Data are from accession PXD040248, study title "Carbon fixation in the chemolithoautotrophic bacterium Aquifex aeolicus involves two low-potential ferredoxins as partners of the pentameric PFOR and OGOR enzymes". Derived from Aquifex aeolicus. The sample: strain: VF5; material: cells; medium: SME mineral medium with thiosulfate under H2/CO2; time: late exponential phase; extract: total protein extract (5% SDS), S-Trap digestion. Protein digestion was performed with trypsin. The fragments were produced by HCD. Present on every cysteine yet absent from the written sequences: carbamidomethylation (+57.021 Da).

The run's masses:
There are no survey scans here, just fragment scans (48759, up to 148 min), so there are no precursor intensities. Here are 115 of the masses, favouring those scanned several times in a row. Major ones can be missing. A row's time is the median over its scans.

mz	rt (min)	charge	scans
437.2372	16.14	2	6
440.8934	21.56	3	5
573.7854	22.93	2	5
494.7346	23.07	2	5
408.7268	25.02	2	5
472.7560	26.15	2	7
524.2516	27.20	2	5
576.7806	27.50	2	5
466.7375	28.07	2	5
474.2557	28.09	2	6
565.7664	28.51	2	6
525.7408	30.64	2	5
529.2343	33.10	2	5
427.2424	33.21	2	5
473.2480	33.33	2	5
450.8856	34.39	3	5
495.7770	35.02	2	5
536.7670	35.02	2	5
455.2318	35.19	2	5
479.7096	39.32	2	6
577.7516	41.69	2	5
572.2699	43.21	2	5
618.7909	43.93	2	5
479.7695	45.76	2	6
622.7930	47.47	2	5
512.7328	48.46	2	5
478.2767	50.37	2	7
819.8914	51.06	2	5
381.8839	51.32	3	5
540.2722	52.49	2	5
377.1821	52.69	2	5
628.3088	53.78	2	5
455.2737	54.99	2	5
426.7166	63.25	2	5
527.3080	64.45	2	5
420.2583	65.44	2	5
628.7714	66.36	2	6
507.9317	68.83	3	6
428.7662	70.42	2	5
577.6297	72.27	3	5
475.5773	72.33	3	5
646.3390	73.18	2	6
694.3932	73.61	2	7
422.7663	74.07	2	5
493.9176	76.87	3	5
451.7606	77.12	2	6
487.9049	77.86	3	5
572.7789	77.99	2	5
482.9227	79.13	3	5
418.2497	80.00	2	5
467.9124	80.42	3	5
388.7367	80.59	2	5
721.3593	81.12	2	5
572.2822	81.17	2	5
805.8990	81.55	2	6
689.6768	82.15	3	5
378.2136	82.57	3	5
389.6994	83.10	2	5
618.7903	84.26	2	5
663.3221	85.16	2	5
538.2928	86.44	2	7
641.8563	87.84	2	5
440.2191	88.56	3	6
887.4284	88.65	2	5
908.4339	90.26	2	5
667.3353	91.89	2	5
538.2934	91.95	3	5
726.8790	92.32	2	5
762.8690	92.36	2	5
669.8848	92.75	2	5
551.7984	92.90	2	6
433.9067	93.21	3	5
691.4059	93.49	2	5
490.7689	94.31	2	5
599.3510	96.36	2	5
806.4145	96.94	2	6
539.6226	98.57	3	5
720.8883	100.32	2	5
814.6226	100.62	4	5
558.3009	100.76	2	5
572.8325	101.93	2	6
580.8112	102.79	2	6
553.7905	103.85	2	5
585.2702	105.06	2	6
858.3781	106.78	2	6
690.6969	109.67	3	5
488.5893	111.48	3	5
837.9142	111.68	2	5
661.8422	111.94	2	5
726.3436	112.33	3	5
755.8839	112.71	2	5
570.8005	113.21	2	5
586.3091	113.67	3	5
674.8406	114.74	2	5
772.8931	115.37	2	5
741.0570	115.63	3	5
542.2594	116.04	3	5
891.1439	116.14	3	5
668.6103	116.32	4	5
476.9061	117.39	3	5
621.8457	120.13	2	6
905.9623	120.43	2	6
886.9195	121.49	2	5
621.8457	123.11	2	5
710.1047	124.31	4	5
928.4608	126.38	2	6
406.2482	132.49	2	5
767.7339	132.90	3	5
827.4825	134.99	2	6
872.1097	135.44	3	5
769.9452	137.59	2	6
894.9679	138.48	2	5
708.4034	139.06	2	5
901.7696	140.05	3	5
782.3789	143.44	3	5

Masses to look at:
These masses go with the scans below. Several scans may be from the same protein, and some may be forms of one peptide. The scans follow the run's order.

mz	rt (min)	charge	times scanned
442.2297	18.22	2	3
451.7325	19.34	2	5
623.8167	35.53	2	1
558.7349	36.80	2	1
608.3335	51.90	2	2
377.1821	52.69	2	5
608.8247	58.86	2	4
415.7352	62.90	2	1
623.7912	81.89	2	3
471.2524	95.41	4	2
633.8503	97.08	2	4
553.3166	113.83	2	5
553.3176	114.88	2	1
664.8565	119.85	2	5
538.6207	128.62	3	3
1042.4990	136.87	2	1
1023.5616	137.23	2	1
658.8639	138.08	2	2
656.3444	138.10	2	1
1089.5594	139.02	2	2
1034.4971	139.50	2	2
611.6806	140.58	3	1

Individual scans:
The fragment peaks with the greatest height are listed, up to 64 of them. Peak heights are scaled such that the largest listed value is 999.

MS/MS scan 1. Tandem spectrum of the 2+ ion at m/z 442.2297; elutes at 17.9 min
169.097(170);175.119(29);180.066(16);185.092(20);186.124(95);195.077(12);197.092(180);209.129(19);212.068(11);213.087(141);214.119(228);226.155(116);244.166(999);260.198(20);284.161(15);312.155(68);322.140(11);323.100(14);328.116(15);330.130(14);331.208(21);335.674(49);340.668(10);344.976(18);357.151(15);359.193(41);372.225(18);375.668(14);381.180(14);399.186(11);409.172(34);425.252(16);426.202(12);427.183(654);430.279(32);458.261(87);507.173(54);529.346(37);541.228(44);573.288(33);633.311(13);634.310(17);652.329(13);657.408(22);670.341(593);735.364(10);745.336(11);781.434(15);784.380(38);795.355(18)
Peptide: VNPDVDPK [0.99]
Source protein: Diaminopimelate decarboxylase (lysA, O67262)
Annotated peaks: {"internal PD-CO": 185.092, "a2": 186.124, "b2-NH3": 197.092, "internal PD": 213.087, "b2": 214.119, "y2-H2O": 226.155, "y2": 244.166, "internal PDV": 312.155, "internal DVD": 330.130, "y6++": 335.674, "y3": 359.193, "b4-NH3": 409.172, "b4": 426.202, "internal PDVD": 427.183, "y4": 458.261, "y5": 573.288, "y6-H2O": 652.329, "y6": 670.341, "y7": 784.380}

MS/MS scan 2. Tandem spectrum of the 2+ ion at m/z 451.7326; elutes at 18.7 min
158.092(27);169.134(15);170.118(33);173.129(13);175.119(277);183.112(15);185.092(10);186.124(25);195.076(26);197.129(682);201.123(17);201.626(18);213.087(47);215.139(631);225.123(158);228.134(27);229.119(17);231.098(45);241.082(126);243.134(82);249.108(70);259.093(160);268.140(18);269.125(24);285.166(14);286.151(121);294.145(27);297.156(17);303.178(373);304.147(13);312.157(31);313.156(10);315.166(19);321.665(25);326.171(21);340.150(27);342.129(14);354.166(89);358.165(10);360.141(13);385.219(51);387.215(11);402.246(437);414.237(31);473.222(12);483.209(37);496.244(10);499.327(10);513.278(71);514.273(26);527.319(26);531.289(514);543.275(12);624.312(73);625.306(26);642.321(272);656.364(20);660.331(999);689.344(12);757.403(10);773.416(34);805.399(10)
Peptide: EIEEVQR [0.99]
Source protein: Diaminopimelate decarboxylase (lysA, O67262)
Annotated peaks: {"y1-NH3": 158.092, "y1": 175.119, "internal EV-CO": 201.123, "a2": 215.139, "b2-H2O": 225.123, "internal VQ": 228.134, "internal EV": 229.119, "internal EE-CO": 231.098, "internal EE-H2O": 241.082, "b2": 243.134, "internal EE": 259.093, "y2-H2O": 285.166, "y2-NH3": 286.151, "y2": 303.178, "y5-H2O++": 321.665, "b3-H2O": 354.166, "y3-NH3": 385.219, "y6++": 387.215, "y3": 402.246, "b4-H2O": 483.209, "y4-H2O": 513.278, "y4": 531.289, "y5-H2O": 642.321, "y5": 660.331, "y6": 773.416}

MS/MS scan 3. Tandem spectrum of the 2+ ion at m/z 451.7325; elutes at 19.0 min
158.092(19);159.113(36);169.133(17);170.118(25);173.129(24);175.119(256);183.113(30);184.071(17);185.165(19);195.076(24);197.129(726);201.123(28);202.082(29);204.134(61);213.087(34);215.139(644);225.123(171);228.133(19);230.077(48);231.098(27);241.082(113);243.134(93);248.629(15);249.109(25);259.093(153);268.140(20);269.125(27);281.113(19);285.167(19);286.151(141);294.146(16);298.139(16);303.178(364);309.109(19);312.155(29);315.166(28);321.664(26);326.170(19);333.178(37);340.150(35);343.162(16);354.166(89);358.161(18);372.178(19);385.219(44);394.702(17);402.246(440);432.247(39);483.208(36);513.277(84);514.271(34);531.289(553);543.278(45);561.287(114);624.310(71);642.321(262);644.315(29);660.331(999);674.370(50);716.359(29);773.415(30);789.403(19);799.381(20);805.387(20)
The same precursor as scan 2 and at about the same time. Shared peaks include scan 2's b2, y1, y2, y3, y4, y5 and y6.
Peptide: EIEEVQR [0.99]
Source protein: Diaminopimelate decarboxylase (lysA, O67262)
Annotated peaks: {"y1-NH3": 158.092, "y1": 175.119, "a2": 215.139, "b2-H2O": 225.123, "internal VQ": 228.133, "internal EE-CO": 231.098, "internal EE-H2O": 241.082, "b2": 243.134, "internal EE": 259.093, "y2-H2O": 285.167, "y2-NH3": 286.151, "y2": 303.178, "y5-H2O++": 321.664, "internal EEV-H2O": 340.150, "b3-H2O": 354.166, "internal EEV": 358.161, "b3": 372.178, "y3-NH3": 385.219, "y3": 402.246, "b4-H2O": 483.208, "y4-H2O": 513.277, "y4": 531.289, "y5-H2O": 642.321, "y5": 660.331, "y6": 773.415}

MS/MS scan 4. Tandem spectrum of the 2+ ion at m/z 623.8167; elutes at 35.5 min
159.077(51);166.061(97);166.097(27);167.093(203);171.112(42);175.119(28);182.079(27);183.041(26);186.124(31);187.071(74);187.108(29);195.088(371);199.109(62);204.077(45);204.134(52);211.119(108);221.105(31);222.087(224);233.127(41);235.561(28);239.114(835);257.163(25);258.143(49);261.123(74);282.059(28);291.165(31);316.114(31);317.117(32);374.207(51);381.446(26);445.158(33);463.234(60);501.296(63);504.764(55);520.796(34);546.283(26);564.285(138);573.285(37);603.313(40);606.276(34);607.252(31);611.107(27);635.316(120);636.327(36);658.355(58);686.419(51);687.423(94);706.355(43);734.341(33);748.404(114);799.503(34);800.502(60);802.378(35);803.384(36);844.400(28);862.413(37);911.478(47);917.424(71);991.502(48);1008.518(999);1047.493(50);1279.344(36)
Peptide: THPYIATGMQK [0.99]
Source protein: Diaminopimelate decarboxylase (lysA, O67262)
Annotated peaks: {"internal TG": 159.077, "a2": 211.119, "b2-H2O": 221.105, "internal PY-CO": 233.127, "b2": 239.114, "y2-H2O": 257.163, "y2-NH3": 258.143, "internal PY": 261.123, "internal PYI": 374.207, "y4": 463.234, "y9++": 504.764, "y5": 564.285, "y10++": 573.285, "internal PYIATG": 603.313, "y6": 635.316, "y7": 748.404, "y8": 911.478, "y9-NH3": 991.502, "y9": 1008.518}

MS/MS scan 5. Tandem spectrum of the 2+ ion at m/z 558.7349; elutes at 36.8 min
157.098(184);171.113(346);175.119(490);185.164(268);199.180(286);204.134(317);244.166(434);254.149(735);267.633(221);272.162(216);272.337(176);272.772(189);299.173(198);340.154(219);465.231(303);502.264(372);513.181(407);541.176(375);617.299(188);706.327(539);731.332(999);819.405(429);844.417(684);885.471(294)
Peptide: no confident match

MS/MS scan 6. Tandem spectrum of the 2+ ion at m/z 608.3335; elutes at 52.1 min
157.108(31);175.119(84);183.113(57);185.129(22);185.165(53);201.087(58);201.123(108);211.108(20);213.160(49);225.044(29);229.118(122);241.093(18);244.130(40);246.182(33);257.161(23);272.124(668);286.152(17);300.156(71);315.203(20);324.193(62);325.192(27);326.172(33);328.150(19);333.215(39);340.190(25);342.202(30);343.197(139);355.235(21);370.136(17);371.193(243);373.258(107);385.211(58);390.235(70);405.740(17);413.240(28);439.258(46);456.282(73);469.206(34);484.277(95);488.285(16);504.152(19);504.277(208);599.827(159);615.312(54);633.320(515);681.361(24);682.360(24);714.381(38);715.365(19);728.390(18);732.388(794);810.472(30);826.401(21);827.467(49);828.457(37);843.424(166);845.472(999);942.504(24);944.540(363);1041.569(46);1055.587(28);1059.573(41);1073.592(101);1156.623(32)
Peptide: AAEVLVENGSVK [0.99]
Source protein: Diaminopimelate decarboxylase (lysA, O67262)
Annotated peaks: {"internal VL-CO": 185.165, "internal AE": 201.087, "internal EV-CO": 201.123, "internal EV-H2O": 211.108, "internal VL": 213.160, "internal EV": 229.118, "a3": 244.130, "y2": 246.182, "b3": 272.124, "internal AEV": 300.156, "y3-H2O": 315.203, "internal EVL-H2O": 324.193, "y3": 333.215, "internal EVL": 342.202, "a4": 343.197, "b4": 371.193, "y4": 390.235, "internal AEVL": 413.240, "a5": 456.282, "b5": 484.277, "y5": 504.277, "y6-H2O": 615.312, "y6": 633.320, "y7-H2O": 714.381, "y7-NH3": 715.365, "y7": 732.388, "y8-H2O": 827.467, "y8": 845.472, "y9": 944.540, "y10": 1073.592}
Probable co-eluting peptide: REVLTEDVVR (2+, m/z 608.34): y1 175.119, b2 286.152, y3 373.258, y4 488.285, b6 728.390, b7 843.424, y9 1059.573

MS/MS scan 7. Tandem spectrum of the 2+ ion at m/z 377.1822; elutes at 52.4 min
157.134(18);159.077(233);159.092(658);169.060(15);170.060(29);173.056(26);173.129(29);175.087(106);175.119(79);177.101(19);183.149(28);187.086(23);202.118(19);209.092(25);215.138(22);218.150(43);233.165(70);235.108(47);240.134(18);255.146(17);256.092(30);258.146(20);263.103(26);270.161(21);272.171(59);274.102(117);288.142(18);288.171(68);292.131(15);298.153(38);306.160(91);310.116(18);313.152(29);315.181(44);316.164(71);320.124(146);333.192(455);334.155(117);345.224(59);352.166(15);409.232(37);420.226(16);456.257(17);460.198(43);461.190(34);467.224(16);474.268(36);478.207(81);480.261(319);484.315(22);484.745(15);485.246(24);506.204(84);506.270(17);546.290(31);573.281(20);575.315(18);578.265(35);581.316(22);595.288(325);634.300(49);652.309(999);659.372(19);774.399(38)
Peptide: unassigned

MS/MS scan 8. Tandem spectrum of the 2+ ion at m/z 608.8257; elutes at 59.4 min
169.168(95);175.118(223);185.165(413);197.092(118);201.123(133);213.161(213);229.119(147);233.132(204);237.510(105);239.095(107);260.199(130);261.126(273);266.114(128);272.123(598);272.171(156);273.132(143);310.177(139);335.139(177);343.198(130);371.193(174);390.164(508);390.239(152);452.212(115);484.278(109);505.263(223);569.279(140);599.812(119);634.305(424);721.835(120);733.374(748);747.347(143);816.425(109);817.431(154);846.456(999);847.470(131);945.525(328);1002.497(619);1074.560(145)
Relative to scan 6, the neutral mass is about 0.98 Da heavier. Shared peaks include scan 6's b3, b4, b5 and y4. Shifted by that mass: scan 6's y5 to 505.263, y6 to 634.305, y7 to 733.374, y8 to 846.456, y9 to 945.525.
Peptide: AAEVLVEN[Deamidated]GSVK [0.98]
Source protein: Diaminopimelate decarboxylase (lysA, O67262)
Annotated peaks: {"internal VL-CO": 185.165, "internal EV-CO": 201.123, "internal VL": 213.161, "internal EV": 229.119, "b3": 272.123, "a4": 343.198, "b4": 371.193, "y4": 390.239, "b5": 484.278, "y5": 505.263, "y6": 634.305, "y7": 733.374, "y8": 846.456, "y9": 945.525, "y10": 1074.560}

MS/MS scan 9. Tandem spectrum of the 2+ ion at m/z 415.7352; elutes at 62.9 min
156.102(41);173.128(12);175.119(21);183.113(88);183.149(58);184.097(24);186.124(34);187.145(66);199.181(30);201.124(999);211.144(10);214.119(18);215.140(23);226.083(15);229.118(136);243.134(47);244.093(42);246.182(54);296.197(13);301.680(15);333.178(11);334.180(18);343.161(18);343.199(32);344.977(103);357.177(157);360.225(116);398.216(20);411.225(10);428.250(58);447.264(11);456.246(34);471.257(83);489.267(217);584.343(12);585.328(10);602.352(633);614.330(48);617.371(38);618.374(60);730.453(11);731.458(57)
Peptide: DLLENVK [0.99]
Source protein: Diaminopimelate decarboxylase (lysA, O67262)
Annotated peaks: {"internal NV-CO": 186.124, "a2": 201.124, "internal NV": 214.119, "internal LE-CO": 215.140, "internal EN-H2O": 226.083, "b2": 229.118, "internal LE": 243.134, "internal EN": 244.093, "y2": 246.182, "y5++": 301.680, "internal ENV": 343.161, "y3-NH3": 343.199, "internal LEN": 357.177, "y3": 360.225, "internal LENV": 456.246, "y4-H2O": 471.257, "y4": 489.267, "y5-H2O": 584.343, "y5-NH3": 585.328, "y5": 602.352}

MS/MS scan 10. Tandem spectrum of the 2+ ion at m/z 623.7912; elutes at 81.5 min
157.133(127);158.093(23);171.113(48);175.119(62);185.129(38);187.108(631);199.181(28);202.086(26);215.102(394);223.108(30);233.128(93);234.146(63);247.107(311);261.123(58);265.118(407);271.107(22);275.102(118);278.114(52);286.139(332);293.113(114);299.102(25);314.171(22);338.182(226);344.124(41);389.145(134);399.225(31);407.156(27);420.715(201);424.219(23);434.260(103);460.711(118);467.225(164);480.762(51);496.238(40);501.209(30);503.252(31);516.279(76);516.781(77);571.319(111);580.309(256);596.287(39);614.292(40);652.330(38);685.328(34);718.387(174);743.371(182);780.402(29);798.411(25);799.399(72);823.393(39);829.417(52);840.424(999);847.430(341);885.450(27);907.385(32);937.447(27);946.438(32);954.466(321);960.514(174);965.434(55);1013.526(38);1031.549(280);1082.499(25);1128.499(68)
Peptide: EYNPYLEYR [0.99]
Source protein: Diaminopimelate decarboxylase (lysA, O67262)
Annotated peaks: {"y1-NH3": 158.093, "y1": 175.119, "internal PY-CO": 233.128, "internal PY": 261.123, "a2": 265.118, "b2-H2O": 275.102, "internal YN": 278.114, "b2": 293.113, "y2": 338.182, "b3-H2O": 389.145, "b3": 407.156, "y6++": 420.715, "y3": 467.225, "internal PYLE": 503.252, "y4": 580.309, "y5": 743.371, "y6-NH3": 823.393, "y6": 840.424, "y7-NH3": 937.447, "y7": 954.466}
Probable co-eluting peptide: DVAIEFHSLSK (2+, m/z 623.33): b2 215.102, y2 234.146, b3 286.139, b4 399.225, y4 434.260, y5 571.319, y6 718.387, y7 847.430, y8 960.514, y9 1031.549

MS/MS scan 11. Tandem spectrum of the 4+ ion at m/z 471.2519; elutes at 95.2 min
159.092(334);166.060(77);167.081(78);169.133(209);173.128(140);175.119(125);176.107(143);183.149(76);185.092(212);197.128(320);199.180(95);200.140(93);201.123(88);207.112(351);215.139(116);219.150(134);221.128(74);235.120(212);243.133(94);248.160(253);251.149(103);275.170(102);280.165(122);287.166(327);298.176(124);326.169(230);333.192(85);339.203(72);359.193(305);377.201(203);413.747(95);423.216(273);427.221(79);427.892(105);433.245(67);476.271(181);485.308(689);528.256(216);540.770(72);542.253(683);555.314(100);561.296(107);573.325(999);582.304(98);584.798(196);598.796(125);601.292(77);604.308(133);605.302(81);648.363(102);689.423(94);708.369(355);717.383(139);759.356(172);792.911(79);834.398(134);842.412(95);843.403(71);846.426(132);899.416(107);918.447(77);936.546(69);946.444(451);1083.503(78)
Peptide: PSIYNAYHHIIPVETK [0.99]
Source protein: Diaminopimelate decarboxylase (lysA, O67262)
Annotated peaks: {"b2-H2O": 167.081, "b2": 185.092, "y2": 248.160, "b3-H2O": 280.165, "y5++": 287.166, "b3": 298.176, "internal PVE": 326.169, "y3-H2O": 359.193, "y3": 377.201, "internal PVET": 427.221, "y4": 476.271, "b9++": 542.253, "y5-H2O": 555.314, "y5": 573.325, "b10++": 598.796, "y13++": 792.911, "a8": 918.447, "y8": 936.546, "b8": 946.444, "b9": 1083.503}

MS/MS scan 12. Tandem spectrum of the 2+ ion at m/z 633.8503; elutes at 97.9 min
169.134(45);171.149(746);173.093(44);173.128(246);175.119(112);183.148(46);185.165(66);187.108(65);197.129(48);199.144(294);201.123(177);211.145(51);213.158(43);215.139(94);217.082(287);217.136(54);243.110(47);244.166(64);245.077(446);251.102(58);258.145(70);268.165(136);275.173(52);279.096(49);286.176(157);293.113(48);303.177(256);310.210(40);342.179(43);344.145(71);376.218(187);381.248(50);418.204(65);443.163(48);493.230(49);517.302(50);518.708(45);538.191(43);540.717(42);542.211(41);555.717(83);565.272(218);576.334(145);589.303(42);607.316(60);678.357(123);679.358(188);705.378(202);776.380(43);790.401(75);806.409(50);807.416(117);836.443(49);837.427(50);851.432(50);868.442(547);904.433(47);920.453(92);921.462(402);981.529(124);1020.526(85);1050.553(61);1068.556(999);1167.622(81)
Peptide: VVSLYESLTQK [0.99]
Source protein: Diaminopimelate decarboxylase (lysA, O67262)
Annotated peaks: {"a2": 171.149, "internal SL-CO": 173.128, "internal VS": 187.108, "internal LT-H2O": 197.129, "b2": 199.144, "internal SL": 201.123, "internal LT": 215.139, "internal ES": 217.082, "y2-NH3": 258.145, "b3-H2O": 268.165, "y2": 275.173, "b3": 286.176, "internal YE": 293.113, "y3": 376.218, "b4-H2O": 381.248, "internal SLYE": 493.230, "y5": 576.334, "y6": 705.378, "y7": 868.442, "y8": 981.529, "y9-H2O": 1050.553, "y9": 1068.556, "y10": 1167.622}
Probable co-eluting peptide: DEVNQLFDGAR (2+, m/z 632.30): y1 175.119, b2 245.077, y3 303.177, b3 344.145, y4 418.204, y5 565.272, y6 678.357, y8 920.453

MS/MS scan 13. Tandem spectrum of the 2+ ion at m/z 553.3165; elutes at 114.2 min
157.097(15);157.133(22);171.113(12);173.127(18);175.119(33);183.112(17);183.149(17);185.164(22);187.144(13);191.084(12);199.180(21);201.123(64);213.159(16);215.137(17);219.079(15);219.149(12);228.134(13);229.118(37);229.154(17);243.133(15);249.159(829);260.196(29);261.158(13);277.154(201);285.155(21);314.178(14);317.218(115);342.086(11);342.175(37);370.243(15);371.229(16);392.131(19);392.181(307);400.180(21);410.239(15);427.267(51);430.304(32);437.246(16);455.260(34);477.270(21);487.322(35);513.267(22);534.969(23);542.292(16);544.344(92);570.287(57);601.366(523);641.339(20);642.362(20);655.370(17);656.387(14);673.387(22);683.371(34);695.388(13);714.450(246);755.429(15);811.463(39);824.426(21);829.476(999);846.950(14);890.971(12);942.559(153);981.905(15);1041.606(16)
Peptide: YLDIGGGLGIK [0.99]
Source protein: Diaminopimelate decarboxylase (lysA, O67262)
Annotated peaks: {"internal IG": 171.113, "internal LD-CO": 201.123, "internal IGG": 228.134, "internal LD": 229.118, "a2": 249.159, "y2": 260.196, "b2": 277.154, "internal IGGG": 285.155, "y3": 317.218, "b3": 392.181, "y4": 430.304, "y5": 487.322, "y6": 544.344, "y7": 601.366, "y8": 714.450, "y9-H2O": 811.463, "y9": 829.476, "y10": 942.559}

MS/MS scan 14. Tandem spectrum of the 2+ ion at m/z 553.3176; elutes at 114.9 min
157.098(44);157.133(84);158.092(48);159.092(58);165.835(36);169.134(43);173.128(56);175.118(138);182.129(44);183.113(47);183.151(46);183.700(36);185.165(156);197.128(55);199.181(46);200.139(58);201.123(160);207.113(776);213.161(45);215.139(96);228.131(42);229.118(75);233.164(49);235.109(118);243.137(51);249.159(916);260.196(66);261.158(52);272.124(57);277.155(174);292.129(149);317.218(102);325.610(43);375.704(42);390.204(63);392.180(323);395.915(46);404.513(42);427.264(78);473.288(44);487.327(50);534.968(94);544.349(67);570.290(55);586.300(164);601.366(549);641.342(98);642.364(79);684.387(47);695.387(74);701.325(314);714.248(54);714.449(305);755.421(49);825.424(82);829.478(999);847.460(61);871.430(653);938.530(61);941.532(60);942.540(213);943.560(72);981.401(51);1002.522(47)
Same precursor as scan 13. Shared peaks include scan 13's b3, y2, y3, y5, y6, y7, y8 and y9.
Peptide: YLDIGGGLGIK [0.99]
Source protein: Diaminopimelate decarboxylase (lysA, O67262)
Annotated peaks: {"a2": 249.159, "y2": 260.196, "b2": 277.155, "y3": 317.218, "b3": 392.180, "y5": 487.327, "y6": 544.349, "y7": 601.366, "y8": 714.449, "y9": 829.478}

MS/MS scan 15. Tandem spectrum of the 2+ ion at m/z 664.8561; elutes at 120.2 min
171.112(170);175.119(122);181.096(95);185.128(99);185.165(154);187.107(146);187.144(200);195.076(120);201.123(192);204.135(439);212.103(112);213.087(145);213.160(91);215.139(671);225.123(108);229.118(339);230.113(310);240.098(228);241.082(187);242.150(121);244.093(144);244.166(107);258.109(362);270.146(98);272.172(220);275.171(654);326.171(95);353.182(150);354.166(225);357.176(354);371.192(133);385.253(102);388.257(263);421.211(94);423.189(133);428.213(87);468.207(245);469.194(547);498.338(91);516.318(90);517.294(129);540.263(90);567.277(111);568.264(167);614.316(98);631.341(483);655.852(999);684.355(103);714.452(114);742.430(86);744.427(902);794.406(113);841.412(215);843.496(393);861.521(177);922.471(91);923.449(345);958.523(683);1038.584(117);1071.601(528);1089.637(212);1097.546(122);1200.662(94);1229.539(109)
Peptide: QELDVLNEIAGK [0.99]
Source protein: Diaminopimelate decarboxylase (lysA, O67262)
Annotated peaks: {"internal IA": 185.128, "internal VL-CO": 185.165, "y2-NH3": 187.107, "internal LD-CO": 201.123, "y2": 204.135, "internal VL": 213.160, "internal LD": 229.118, "a2": 230.113, "b2-H2O": 240.098, "b2-NH3": 241.082, "internal IAG": 242.150, "internal NE": 244.093, "b2": 258.109, "y3": 275.171, "b3-H2O": 353.182, "b3-NH3": 354.166, "internal LNE": 357.176, "b3": 371.192, "y4": 388.257, "internal NEIA": 428.213, "b4-H2O": 468.207, "b4-NH3": 469.194, "y5": 517.294, "b5-H2O": 567.277, "b5-NH3": 568.264, "y6-NH3": 614.316, "y6": 631.341, "p-H2O++": 655.852, "y7": 744.427, "b7-H2O": 794.406, "y8": 843.496, "b8-H2O": 923.449, "y9": 958.523, "y10": 1071.601, "y11": 1200.662}

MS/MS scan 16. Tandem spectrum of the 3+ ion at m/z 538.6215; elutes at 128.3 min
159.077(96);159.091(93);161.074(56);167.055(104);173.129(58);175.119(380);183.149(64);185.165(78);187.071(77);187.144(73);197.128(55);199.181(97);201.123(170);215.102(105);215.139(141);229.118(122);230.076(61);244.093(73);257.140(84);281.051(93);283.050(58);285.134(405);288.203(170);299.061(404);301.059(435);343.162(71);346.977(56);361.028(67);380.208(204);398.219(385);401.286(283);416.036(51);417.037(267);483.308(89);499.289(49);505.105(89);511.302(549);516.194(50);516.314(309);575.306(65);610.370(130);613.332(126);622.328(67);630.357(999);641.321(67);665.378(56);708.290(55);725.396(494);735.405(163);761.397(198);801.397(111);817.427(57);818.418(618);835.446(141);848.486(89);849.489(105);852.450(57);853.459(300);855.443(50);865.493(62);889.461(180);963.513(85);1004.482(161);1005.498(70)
Peptide: HFIIVDAGMNDLIR [0.99]
Source protein: Diaminopimelate decarboxylase (lysA, O67262)
Annotated peaks: {"internal DA-CO": 159.077, "y1": 175.119, "internal DA": 187.071, "internal DL-CO": 201.123, "internal VD": 215.102, "internal DL": 229.118, "internal ND": 230.076, "internal DAG": 244.093, "a2": 257.140, "b2": 285.134, "y2": 288.203, "internal NDL": 343.162, "b3-H2O": 380.208, "b3": 398.219, "y3": 401.286, "a4": 483.308, "y4-NH3": 499.289, "b4": 511.302, "y4": 516.314, "b5": 610.370, "y5-NH3": 613.332, "y5": 630.357, "b6": 725.396, "y6": 761.397, "y7-NH3": 801.397, "y7": 818.418, "b8-H2O": 835.446, "b8": 853.459, "y8": 889.461, "y9": 1004.482}

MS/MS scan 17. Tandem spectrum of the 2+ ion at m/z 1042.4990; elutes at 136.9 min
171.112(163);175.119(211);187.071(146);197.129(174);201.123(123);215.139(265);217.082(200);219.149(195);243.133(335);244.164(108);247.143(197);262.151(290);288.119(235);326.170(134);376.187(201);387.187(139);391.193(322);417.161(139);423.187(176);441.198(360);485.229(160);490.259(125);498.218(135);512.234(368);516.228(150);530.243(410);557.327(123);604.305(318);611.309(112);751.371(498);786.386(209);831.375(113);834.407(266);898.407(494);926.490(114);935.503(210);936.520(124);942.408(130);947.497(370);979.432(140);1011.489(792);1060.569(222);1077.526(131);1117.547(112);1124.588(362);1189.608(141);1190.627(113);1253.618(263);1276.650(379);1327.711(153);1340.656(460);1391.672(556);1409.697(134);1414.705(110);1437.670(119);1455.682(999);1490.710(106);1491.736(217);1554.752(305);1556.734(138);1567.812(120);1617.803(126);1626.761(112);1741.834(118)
Peptide: ELTDAVDSEILM[Oxidation]FNVESR [0.99]
Source protein: Diaminopimelate decarboxylase (lysA, O67262)
Annotated peaks: {"internal AV": 171.112, "y1": 175.119, "internal DA": 187.071, "a2": 215.139, "internal TD": 217.082, "b2": 243.133, "y2": 262.151, "internal TDA": 288.119, "b3-H2O": 326.170, "internal TDAV": 387.187, "y3": 391.193, "b4-H2O": 441.198, "y4": 490.259, "b5-H2O": 512.234, "b5": 530.243, "y5": 604.305, "b6-H2O": 611.309, "y6": 751.371, "b8": 831.375, "y7-CH4SO": 834.407, "y7": 898.407, "b9-H2O": 942.408, "y8-CH4SO": 947.497, "y8": 1011.489, "y9": 1124.588, "y10": 1253.618, "y11-CH4SO": 1276.650, "y11": 1340.656, "y12-CH4SO": 1391.672, "y12-H2O": 1437.670, "y12": 1455.682, "y13": 1554.752}

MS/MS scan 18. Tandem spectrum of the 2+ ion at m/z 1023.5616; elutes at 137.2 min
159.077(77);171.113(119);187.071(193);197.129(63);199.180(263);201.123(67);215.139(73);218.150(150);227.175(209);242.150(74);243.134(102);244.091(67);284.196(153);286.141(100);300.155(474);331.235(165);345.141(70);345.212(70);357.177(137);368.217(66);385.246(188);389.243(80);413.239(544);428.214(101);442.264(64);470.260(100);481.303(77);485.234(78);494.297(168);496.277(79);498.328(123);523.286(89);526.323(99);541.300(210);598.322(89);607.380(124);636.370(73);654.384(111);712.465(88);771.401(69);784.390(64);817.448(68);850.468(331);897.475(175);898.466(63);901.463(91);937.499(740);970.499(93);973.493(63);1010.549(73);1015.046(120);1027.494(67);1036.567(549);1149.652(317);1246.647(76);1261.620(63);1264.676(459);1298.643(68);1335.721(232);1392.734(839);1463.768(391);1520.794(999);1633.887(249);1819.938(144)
Peptide: LLGELGAGADIVSGGELYLAK [0.99]
Source protein: Diaminopimelate decarboxylase (lysA, O67262)
Annotated peaks: {"internal GE-CO": 159.077, "internal LG": 171.113, "internal GE": 187.071, "a2": 199.180, "y2-NH3": 201.123, "internal EL-CO": 215.139, "y2": 218.150, "b2": 227.175, "internal LGA": 242.150, "internal EL": 243.134, "internal GAD": 244.091, "b3": 284.196, "internal LGE": 300.155, "y3": 331.235, "internal GELG": 357.177, "a4": 385.246, "b4": 413.239, "y4": 494.297, "a5": 498.328, "b5": 526.323, "y5": 607.380, "b7-H2O": 636.370, "b7": 654.384, "y17++": 817.448, "y8": 850.468, "b10": 897.475, "y19-H2O++": 901.463, "y9": 937.499, "b11": 1010.549, "p-NH3++": 1015.046, "y10": 1036.567, "y11": 1149.652, "y12": 1264.676, "y13": 1335.721, "y14": 1392.734, "y15": 1463.768, "y16": 1520.794, "y17": 1633.887, "y19": 1819.938}

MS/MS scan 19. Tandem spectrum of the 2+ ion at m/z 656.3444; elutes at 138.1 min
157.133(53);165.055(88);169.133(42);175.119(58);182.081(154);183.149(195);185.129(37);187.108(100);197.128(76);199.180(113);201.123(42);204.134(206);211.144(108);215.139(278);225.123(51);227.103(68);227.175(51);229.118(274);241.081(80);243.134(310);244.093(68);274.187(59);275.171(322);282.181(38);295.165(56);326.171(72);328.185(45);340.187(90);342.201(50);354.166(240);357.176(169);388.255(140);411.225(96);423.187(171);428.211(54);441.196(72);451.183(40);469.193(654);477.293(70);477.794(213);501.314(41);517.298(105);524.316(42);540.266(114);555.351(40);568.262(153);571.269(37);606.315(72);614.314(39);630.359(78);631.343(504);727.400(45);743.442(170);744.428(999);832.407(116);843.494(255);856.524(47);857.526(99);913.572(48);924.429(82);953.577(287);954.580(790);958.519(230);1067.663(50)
Compared with scan 15, the neutral mass is about 17.02 Da lighter. Recurring here: scan 15's y2, y3, y4, y5, y6, y7, y8 and y9. Shifted by that mass: scan 15's b2 to 241.081, b3 to 354.166.
Peptide: [Gln->pyro-Glu]-QELDVLNEIAGK [0.99]
Source protein: Diaminopimelate decarboxylase (lysA, O67262)
Annotated peaks: {"internal IA-CO": 157.133, "internal IA": 185.129, "y2-NH3": 187.108, "internal LD-CO": 201.123, "y2": 204.134, "internal LD": 229.118, "b2": 241.081, "internal NE": 244.093, "y3": 275.171, "a3": 326.171, "internal LDV": 328.185, "b3": 354.166, "internal LNE": 357.176, "y4": 388.255, "internal NEIA": 428.211, "a4": 441.196, "b4-H2O": 451.183, "b4": 469.193, "y5": 517.298, "a5": 540.266, "b5": 568.262, "y6-NH3": 614.314, "y6": 631.343, "y7-NH3": 727.400, "y7": 744.428, "y8": 843.494, "b8": 924.429, "y9": 958.519}
Probable co-eluting peptide: ELLPILEQVVR (2+, m/z 654.90): y1 175.119, b2 243.134, y2 274.187, y4 501.314, y5 630.359, y6 743.442, y7 856.524, y8 953.577

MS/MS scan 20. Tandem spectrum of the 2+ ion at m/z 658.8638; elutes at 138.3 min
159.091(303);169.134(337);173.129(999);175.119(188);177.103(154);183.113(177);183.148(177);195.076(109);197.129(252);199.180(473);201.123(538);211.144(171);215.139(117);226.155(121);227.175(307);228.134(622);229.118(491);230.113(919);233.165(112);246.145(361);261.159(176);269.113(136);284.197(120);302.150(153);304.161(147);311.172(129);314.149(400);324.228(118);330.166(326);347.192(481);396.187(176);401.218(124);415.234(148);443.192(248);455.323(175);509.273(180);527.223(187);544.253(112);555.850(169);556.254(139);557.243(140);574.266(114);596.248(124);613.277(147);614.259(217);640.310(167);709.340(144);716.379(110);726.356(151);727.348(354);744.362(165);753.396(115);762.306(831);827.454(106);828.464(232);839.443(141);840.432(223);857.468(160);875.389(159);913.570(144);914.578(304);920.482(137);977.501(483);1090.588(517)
Peptide: SIMGNAGILITQV [0.99]
Source protein: Diaminopimelate decarboxylase (lysA, O67262)
Annotated peaks: {"a2": 173.129, "b2-H2O": 183.113, "b2": 201.123, "y2-H2O": 228.134, "y2-NH3": 229.118, "y2": 246.145, "internal GIL": 284.197, "y3-NH3": 330.166, "y3": 347.192, "b6-H2O": 556.254, "b6-NH3": 557.243, "b6": 574.266, "b7-H2O": 613.277, "b7-NH3": 614.259, "b8-H2O": 726.356, "b8-NH3": 727.348, "b9-H2O": 839.443, "b9-NH3": 840.432}

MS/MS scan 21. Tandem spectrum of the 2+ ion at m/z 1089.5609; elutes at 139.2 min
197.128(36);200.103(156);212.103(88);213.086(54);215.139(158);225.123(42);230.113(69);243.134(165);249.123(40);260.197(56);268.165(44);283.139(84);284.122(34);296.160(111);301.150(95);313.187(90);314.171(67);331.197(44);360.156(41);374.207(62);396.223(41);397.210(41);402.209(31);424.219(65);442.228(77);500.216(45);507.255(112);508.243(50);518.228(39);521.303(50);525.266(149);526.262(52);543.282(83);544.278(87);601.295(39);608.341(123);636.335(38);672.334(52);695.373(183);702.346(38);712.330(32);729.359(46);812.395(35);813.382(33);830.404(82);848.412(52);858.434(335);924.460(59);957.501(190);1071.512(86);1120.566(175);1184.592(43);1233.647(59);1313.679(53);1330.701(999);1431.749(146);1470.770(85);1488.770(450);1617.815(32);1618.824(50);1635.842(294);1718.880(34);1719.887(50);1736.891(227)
Peptide: ELAQTFGTPLYVYSSNFIK [0.99]
Source protein: Diaminopimelate decarboxylase (lysA, O67262)
Annotated peaks: {"internal AQ": 200.103, "internal QT-H2O": 212.103, "a2": 215.139, "b2-H2O": 225.123, "internal QT": 230.113, "b2": 243.134, "internal TF": 249.123, "y2": 260.197, "internal AQT-H2O": 283.139, "b3-H2O": 296.160, "internal AQT": 301.150, "internal LAQ": 313.187, "b3": 314.171, "internal PLY": 374.207, "b4-H2O": 424.219, "b4": 442.228, "y4": 521.303, "b5-H2O": 525.266, "b5": 543.282, "y5": 608.341, "internal PLYVY": 636.335, "b6-H2O": 672.334, "y6": 695.373, "b7-H2O": 729.359, "b8-H2O": 830.404, "b8": 848.412, "y7": 858.434, "y16-NH3++": 924.460, "y8": 957.501, "y9": 1120.566, "y10": 1233.647, "y11-NH3": 1313.679, "y11": 1330.701, "y12": 1431.749, "y13-H2O": 1470.770, "y13": 1488.770, "y14-H2O": 1617.815, "y14-NH3": 1618.824, "y14": 1635.842, "y15-H2O": 1718.880, "y15-H2O isotope": 1719.887, "y15": 1736.891}

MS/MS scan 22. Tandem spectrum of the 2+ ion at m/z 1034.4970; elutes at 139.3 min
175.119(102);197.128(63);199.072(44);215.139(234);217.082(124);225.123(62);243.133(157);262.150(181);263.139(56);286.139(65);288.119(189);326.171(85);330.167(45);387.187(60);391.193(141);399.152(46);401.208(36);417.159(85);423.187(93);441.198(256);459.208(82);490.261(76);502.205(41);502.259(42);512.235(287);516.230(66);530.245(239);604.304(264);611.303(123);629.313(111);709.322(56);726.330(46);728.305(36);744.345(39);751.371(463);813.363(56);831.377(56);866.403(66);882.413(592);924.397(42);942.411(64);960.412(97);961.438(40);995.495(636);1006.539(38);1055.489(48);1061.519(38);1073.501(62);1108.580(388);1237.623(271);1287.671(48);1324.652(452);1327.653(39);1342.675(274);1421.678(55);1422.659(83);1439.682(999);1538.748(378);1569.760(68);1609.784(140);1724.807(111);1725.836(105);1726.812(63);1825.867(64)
Compared with scan 17, the neutral mass is about 16.00 Da lighter. The peaks in common include scan 17's b5, b8, y1, y2, y3, y4, y5 and y6. Shifted by that mass: that scan's y7 to 882.413, y8 to 995.495, y9 to 1108.580, y10 to 1237.623, y11 to 1324.652.
Peptide: ELTDAVDSEILMFNVESR [0.99]
Source protein: Diaminopimelate decarboxylase (lysA, O67262)
Annotated peaks: {"y1": 175.119, "internal TD-H2O": 199.072, "a2": 215.139, "internal TD": 217.082, "b2-H2O": 225.123, "b2": 243.133, "y2": 262.150, "internal DAV": 286.139, "internal TDA": 288.119, "b3-H2O": 326.171, "internal LTD": 330.167, "internal TDAV": 387.187, "y3": 391.193, "b4-H2O": 441.198, "b4": 459.208, "y4": 490.261, "b5-H2O": 512.235, "b5": 530.245, "y5": 604.304, "b6-H2O": 611.303, "b6": 629.313, "b7-H2O": 726.330, "b7": 744.345, "y6": 751.371, "b8-H2O": 813.363, "b8": 831.377, "y7": 882.413, "b9-H2O": 942.411, "b9": 960.412, "y8": 995.495, "b10-H2O": 1055.489, "b10": 1073.501, "y9": 1108.580, "y10": 1237.623, "y11": 1324.652, "y12-H2O": 1421.678, "y12-NH3": 1422.659, "y12": 1439.682, "y13": 1538.748, "y14": 1609.784, "y15": 1724.807, "y16": 1825.867}

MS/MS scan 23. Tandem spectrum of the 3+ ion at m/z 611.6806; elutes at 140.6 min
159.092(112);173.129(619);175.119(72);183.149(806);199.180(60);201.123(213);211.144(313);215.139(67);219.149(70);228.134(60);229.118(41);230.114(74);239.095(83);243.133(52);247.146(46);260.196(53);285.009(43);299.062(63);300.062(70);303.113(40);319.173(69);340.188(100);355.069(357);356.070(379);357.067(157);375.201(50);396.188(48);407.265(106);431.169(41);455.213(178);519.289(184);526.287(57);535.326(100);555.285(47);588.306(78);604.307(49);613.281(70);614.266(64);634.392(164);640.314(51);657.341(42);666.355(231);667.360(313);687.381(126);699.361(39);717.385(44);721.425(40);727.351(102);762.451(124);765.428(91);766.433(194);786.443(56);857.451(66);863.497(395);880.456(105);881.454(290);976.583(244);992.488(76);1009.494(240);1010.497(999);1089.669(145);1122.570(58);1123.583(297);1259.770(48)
Relative to scan 20, the neutral mass is about 516.31 Da heavier. Recurring here: scan 20's b2. Moved by the same mass: scan 20's y2 to 762.451 (y6 here), y3 to 863.497 (y7 here).
Peptide: SIMGNAGILITQVQFLK [0.99]
Source protein: Diaminopimelate decarboxylase (lysA, O67262)
Annotated peaks: {"a2": 173.129, "b2": 201.123, "y2": 260.196, "internal MGN": 303.113, "internal VQF": 375.201, "y3": 407.265, "y4": 535.326, "b7-H2O": 613.281, "b7-NH3": 614.266, "y5": 634.392, "b8-NH3": 727.351, "y6": 762.451, "b9": 857.451, "y7": 863.497, "y8": 976.583, "y9": 1089.669, "y11": 1259.770}

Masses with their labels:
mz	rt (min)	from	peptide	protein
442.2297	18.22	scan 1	VNPDVDPK	lysA
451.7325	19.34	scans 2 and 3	EIEEVQR	lysA
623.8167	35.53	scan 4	THPYIATGMQK	lysA
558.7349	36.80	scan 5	not assigned	-
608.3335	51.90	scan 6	AAEVLVENGSVK	lysA
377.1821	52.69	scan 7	not assigned	-
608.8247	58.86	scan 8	AAEVLVEN[Deamidated]GSVK	lysA
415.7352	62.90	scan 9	DLLENVK	lysA
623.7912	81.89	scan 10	EYNPYLEYR	lysA
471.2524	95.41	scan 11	PSIYNAYHHIIPVETK	lysA
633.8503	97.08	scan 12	VVSLYESLTQK	lysA
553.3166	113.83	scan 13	YLDIGGGLGIK	lysA
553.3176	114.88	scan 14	YLDIGGGLGIK	lysA
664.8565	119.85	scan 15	QELDVLNEIAGK	lysA
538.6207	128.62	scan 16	HFIIVDAGMNDLIR	lysA
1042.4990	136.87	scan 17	ELTDAVDSEILM[Oxidation]FNVESR	lysA
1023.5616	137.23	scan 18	LLGELGAGADIVSGGELYLAK	lysA
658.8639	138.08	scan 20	SIMGNAGILITQV	lysA
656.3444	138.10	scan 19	[Gln->pyro-Glu]-QELDVLNEIAGK	lysA
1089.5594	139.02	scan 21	ELAQTFGTPLYVYSSNFIK	lysA
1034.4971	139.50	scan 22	ELTDAVDSEILMFNVESR	lysA
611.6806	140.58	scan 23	SIMGNAGILITQVQFLK	lysA

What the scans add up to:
- Scans 1, 2, 3, 4, 6, 8, 9, 10, 11, 12, 13, 14, 15, 16, 17, 18, 19, 20, 21, 22 and 23: 16 peptides of Diaminopimelate decarboxylase (lysA, O67262). These scans cover residues 6-14, 27-45, 75-95, 115-144, 155-173, 222-232, 238-248, 267-273, 283-299, 305-334, 359-365 and 391-402 of its 420 residues.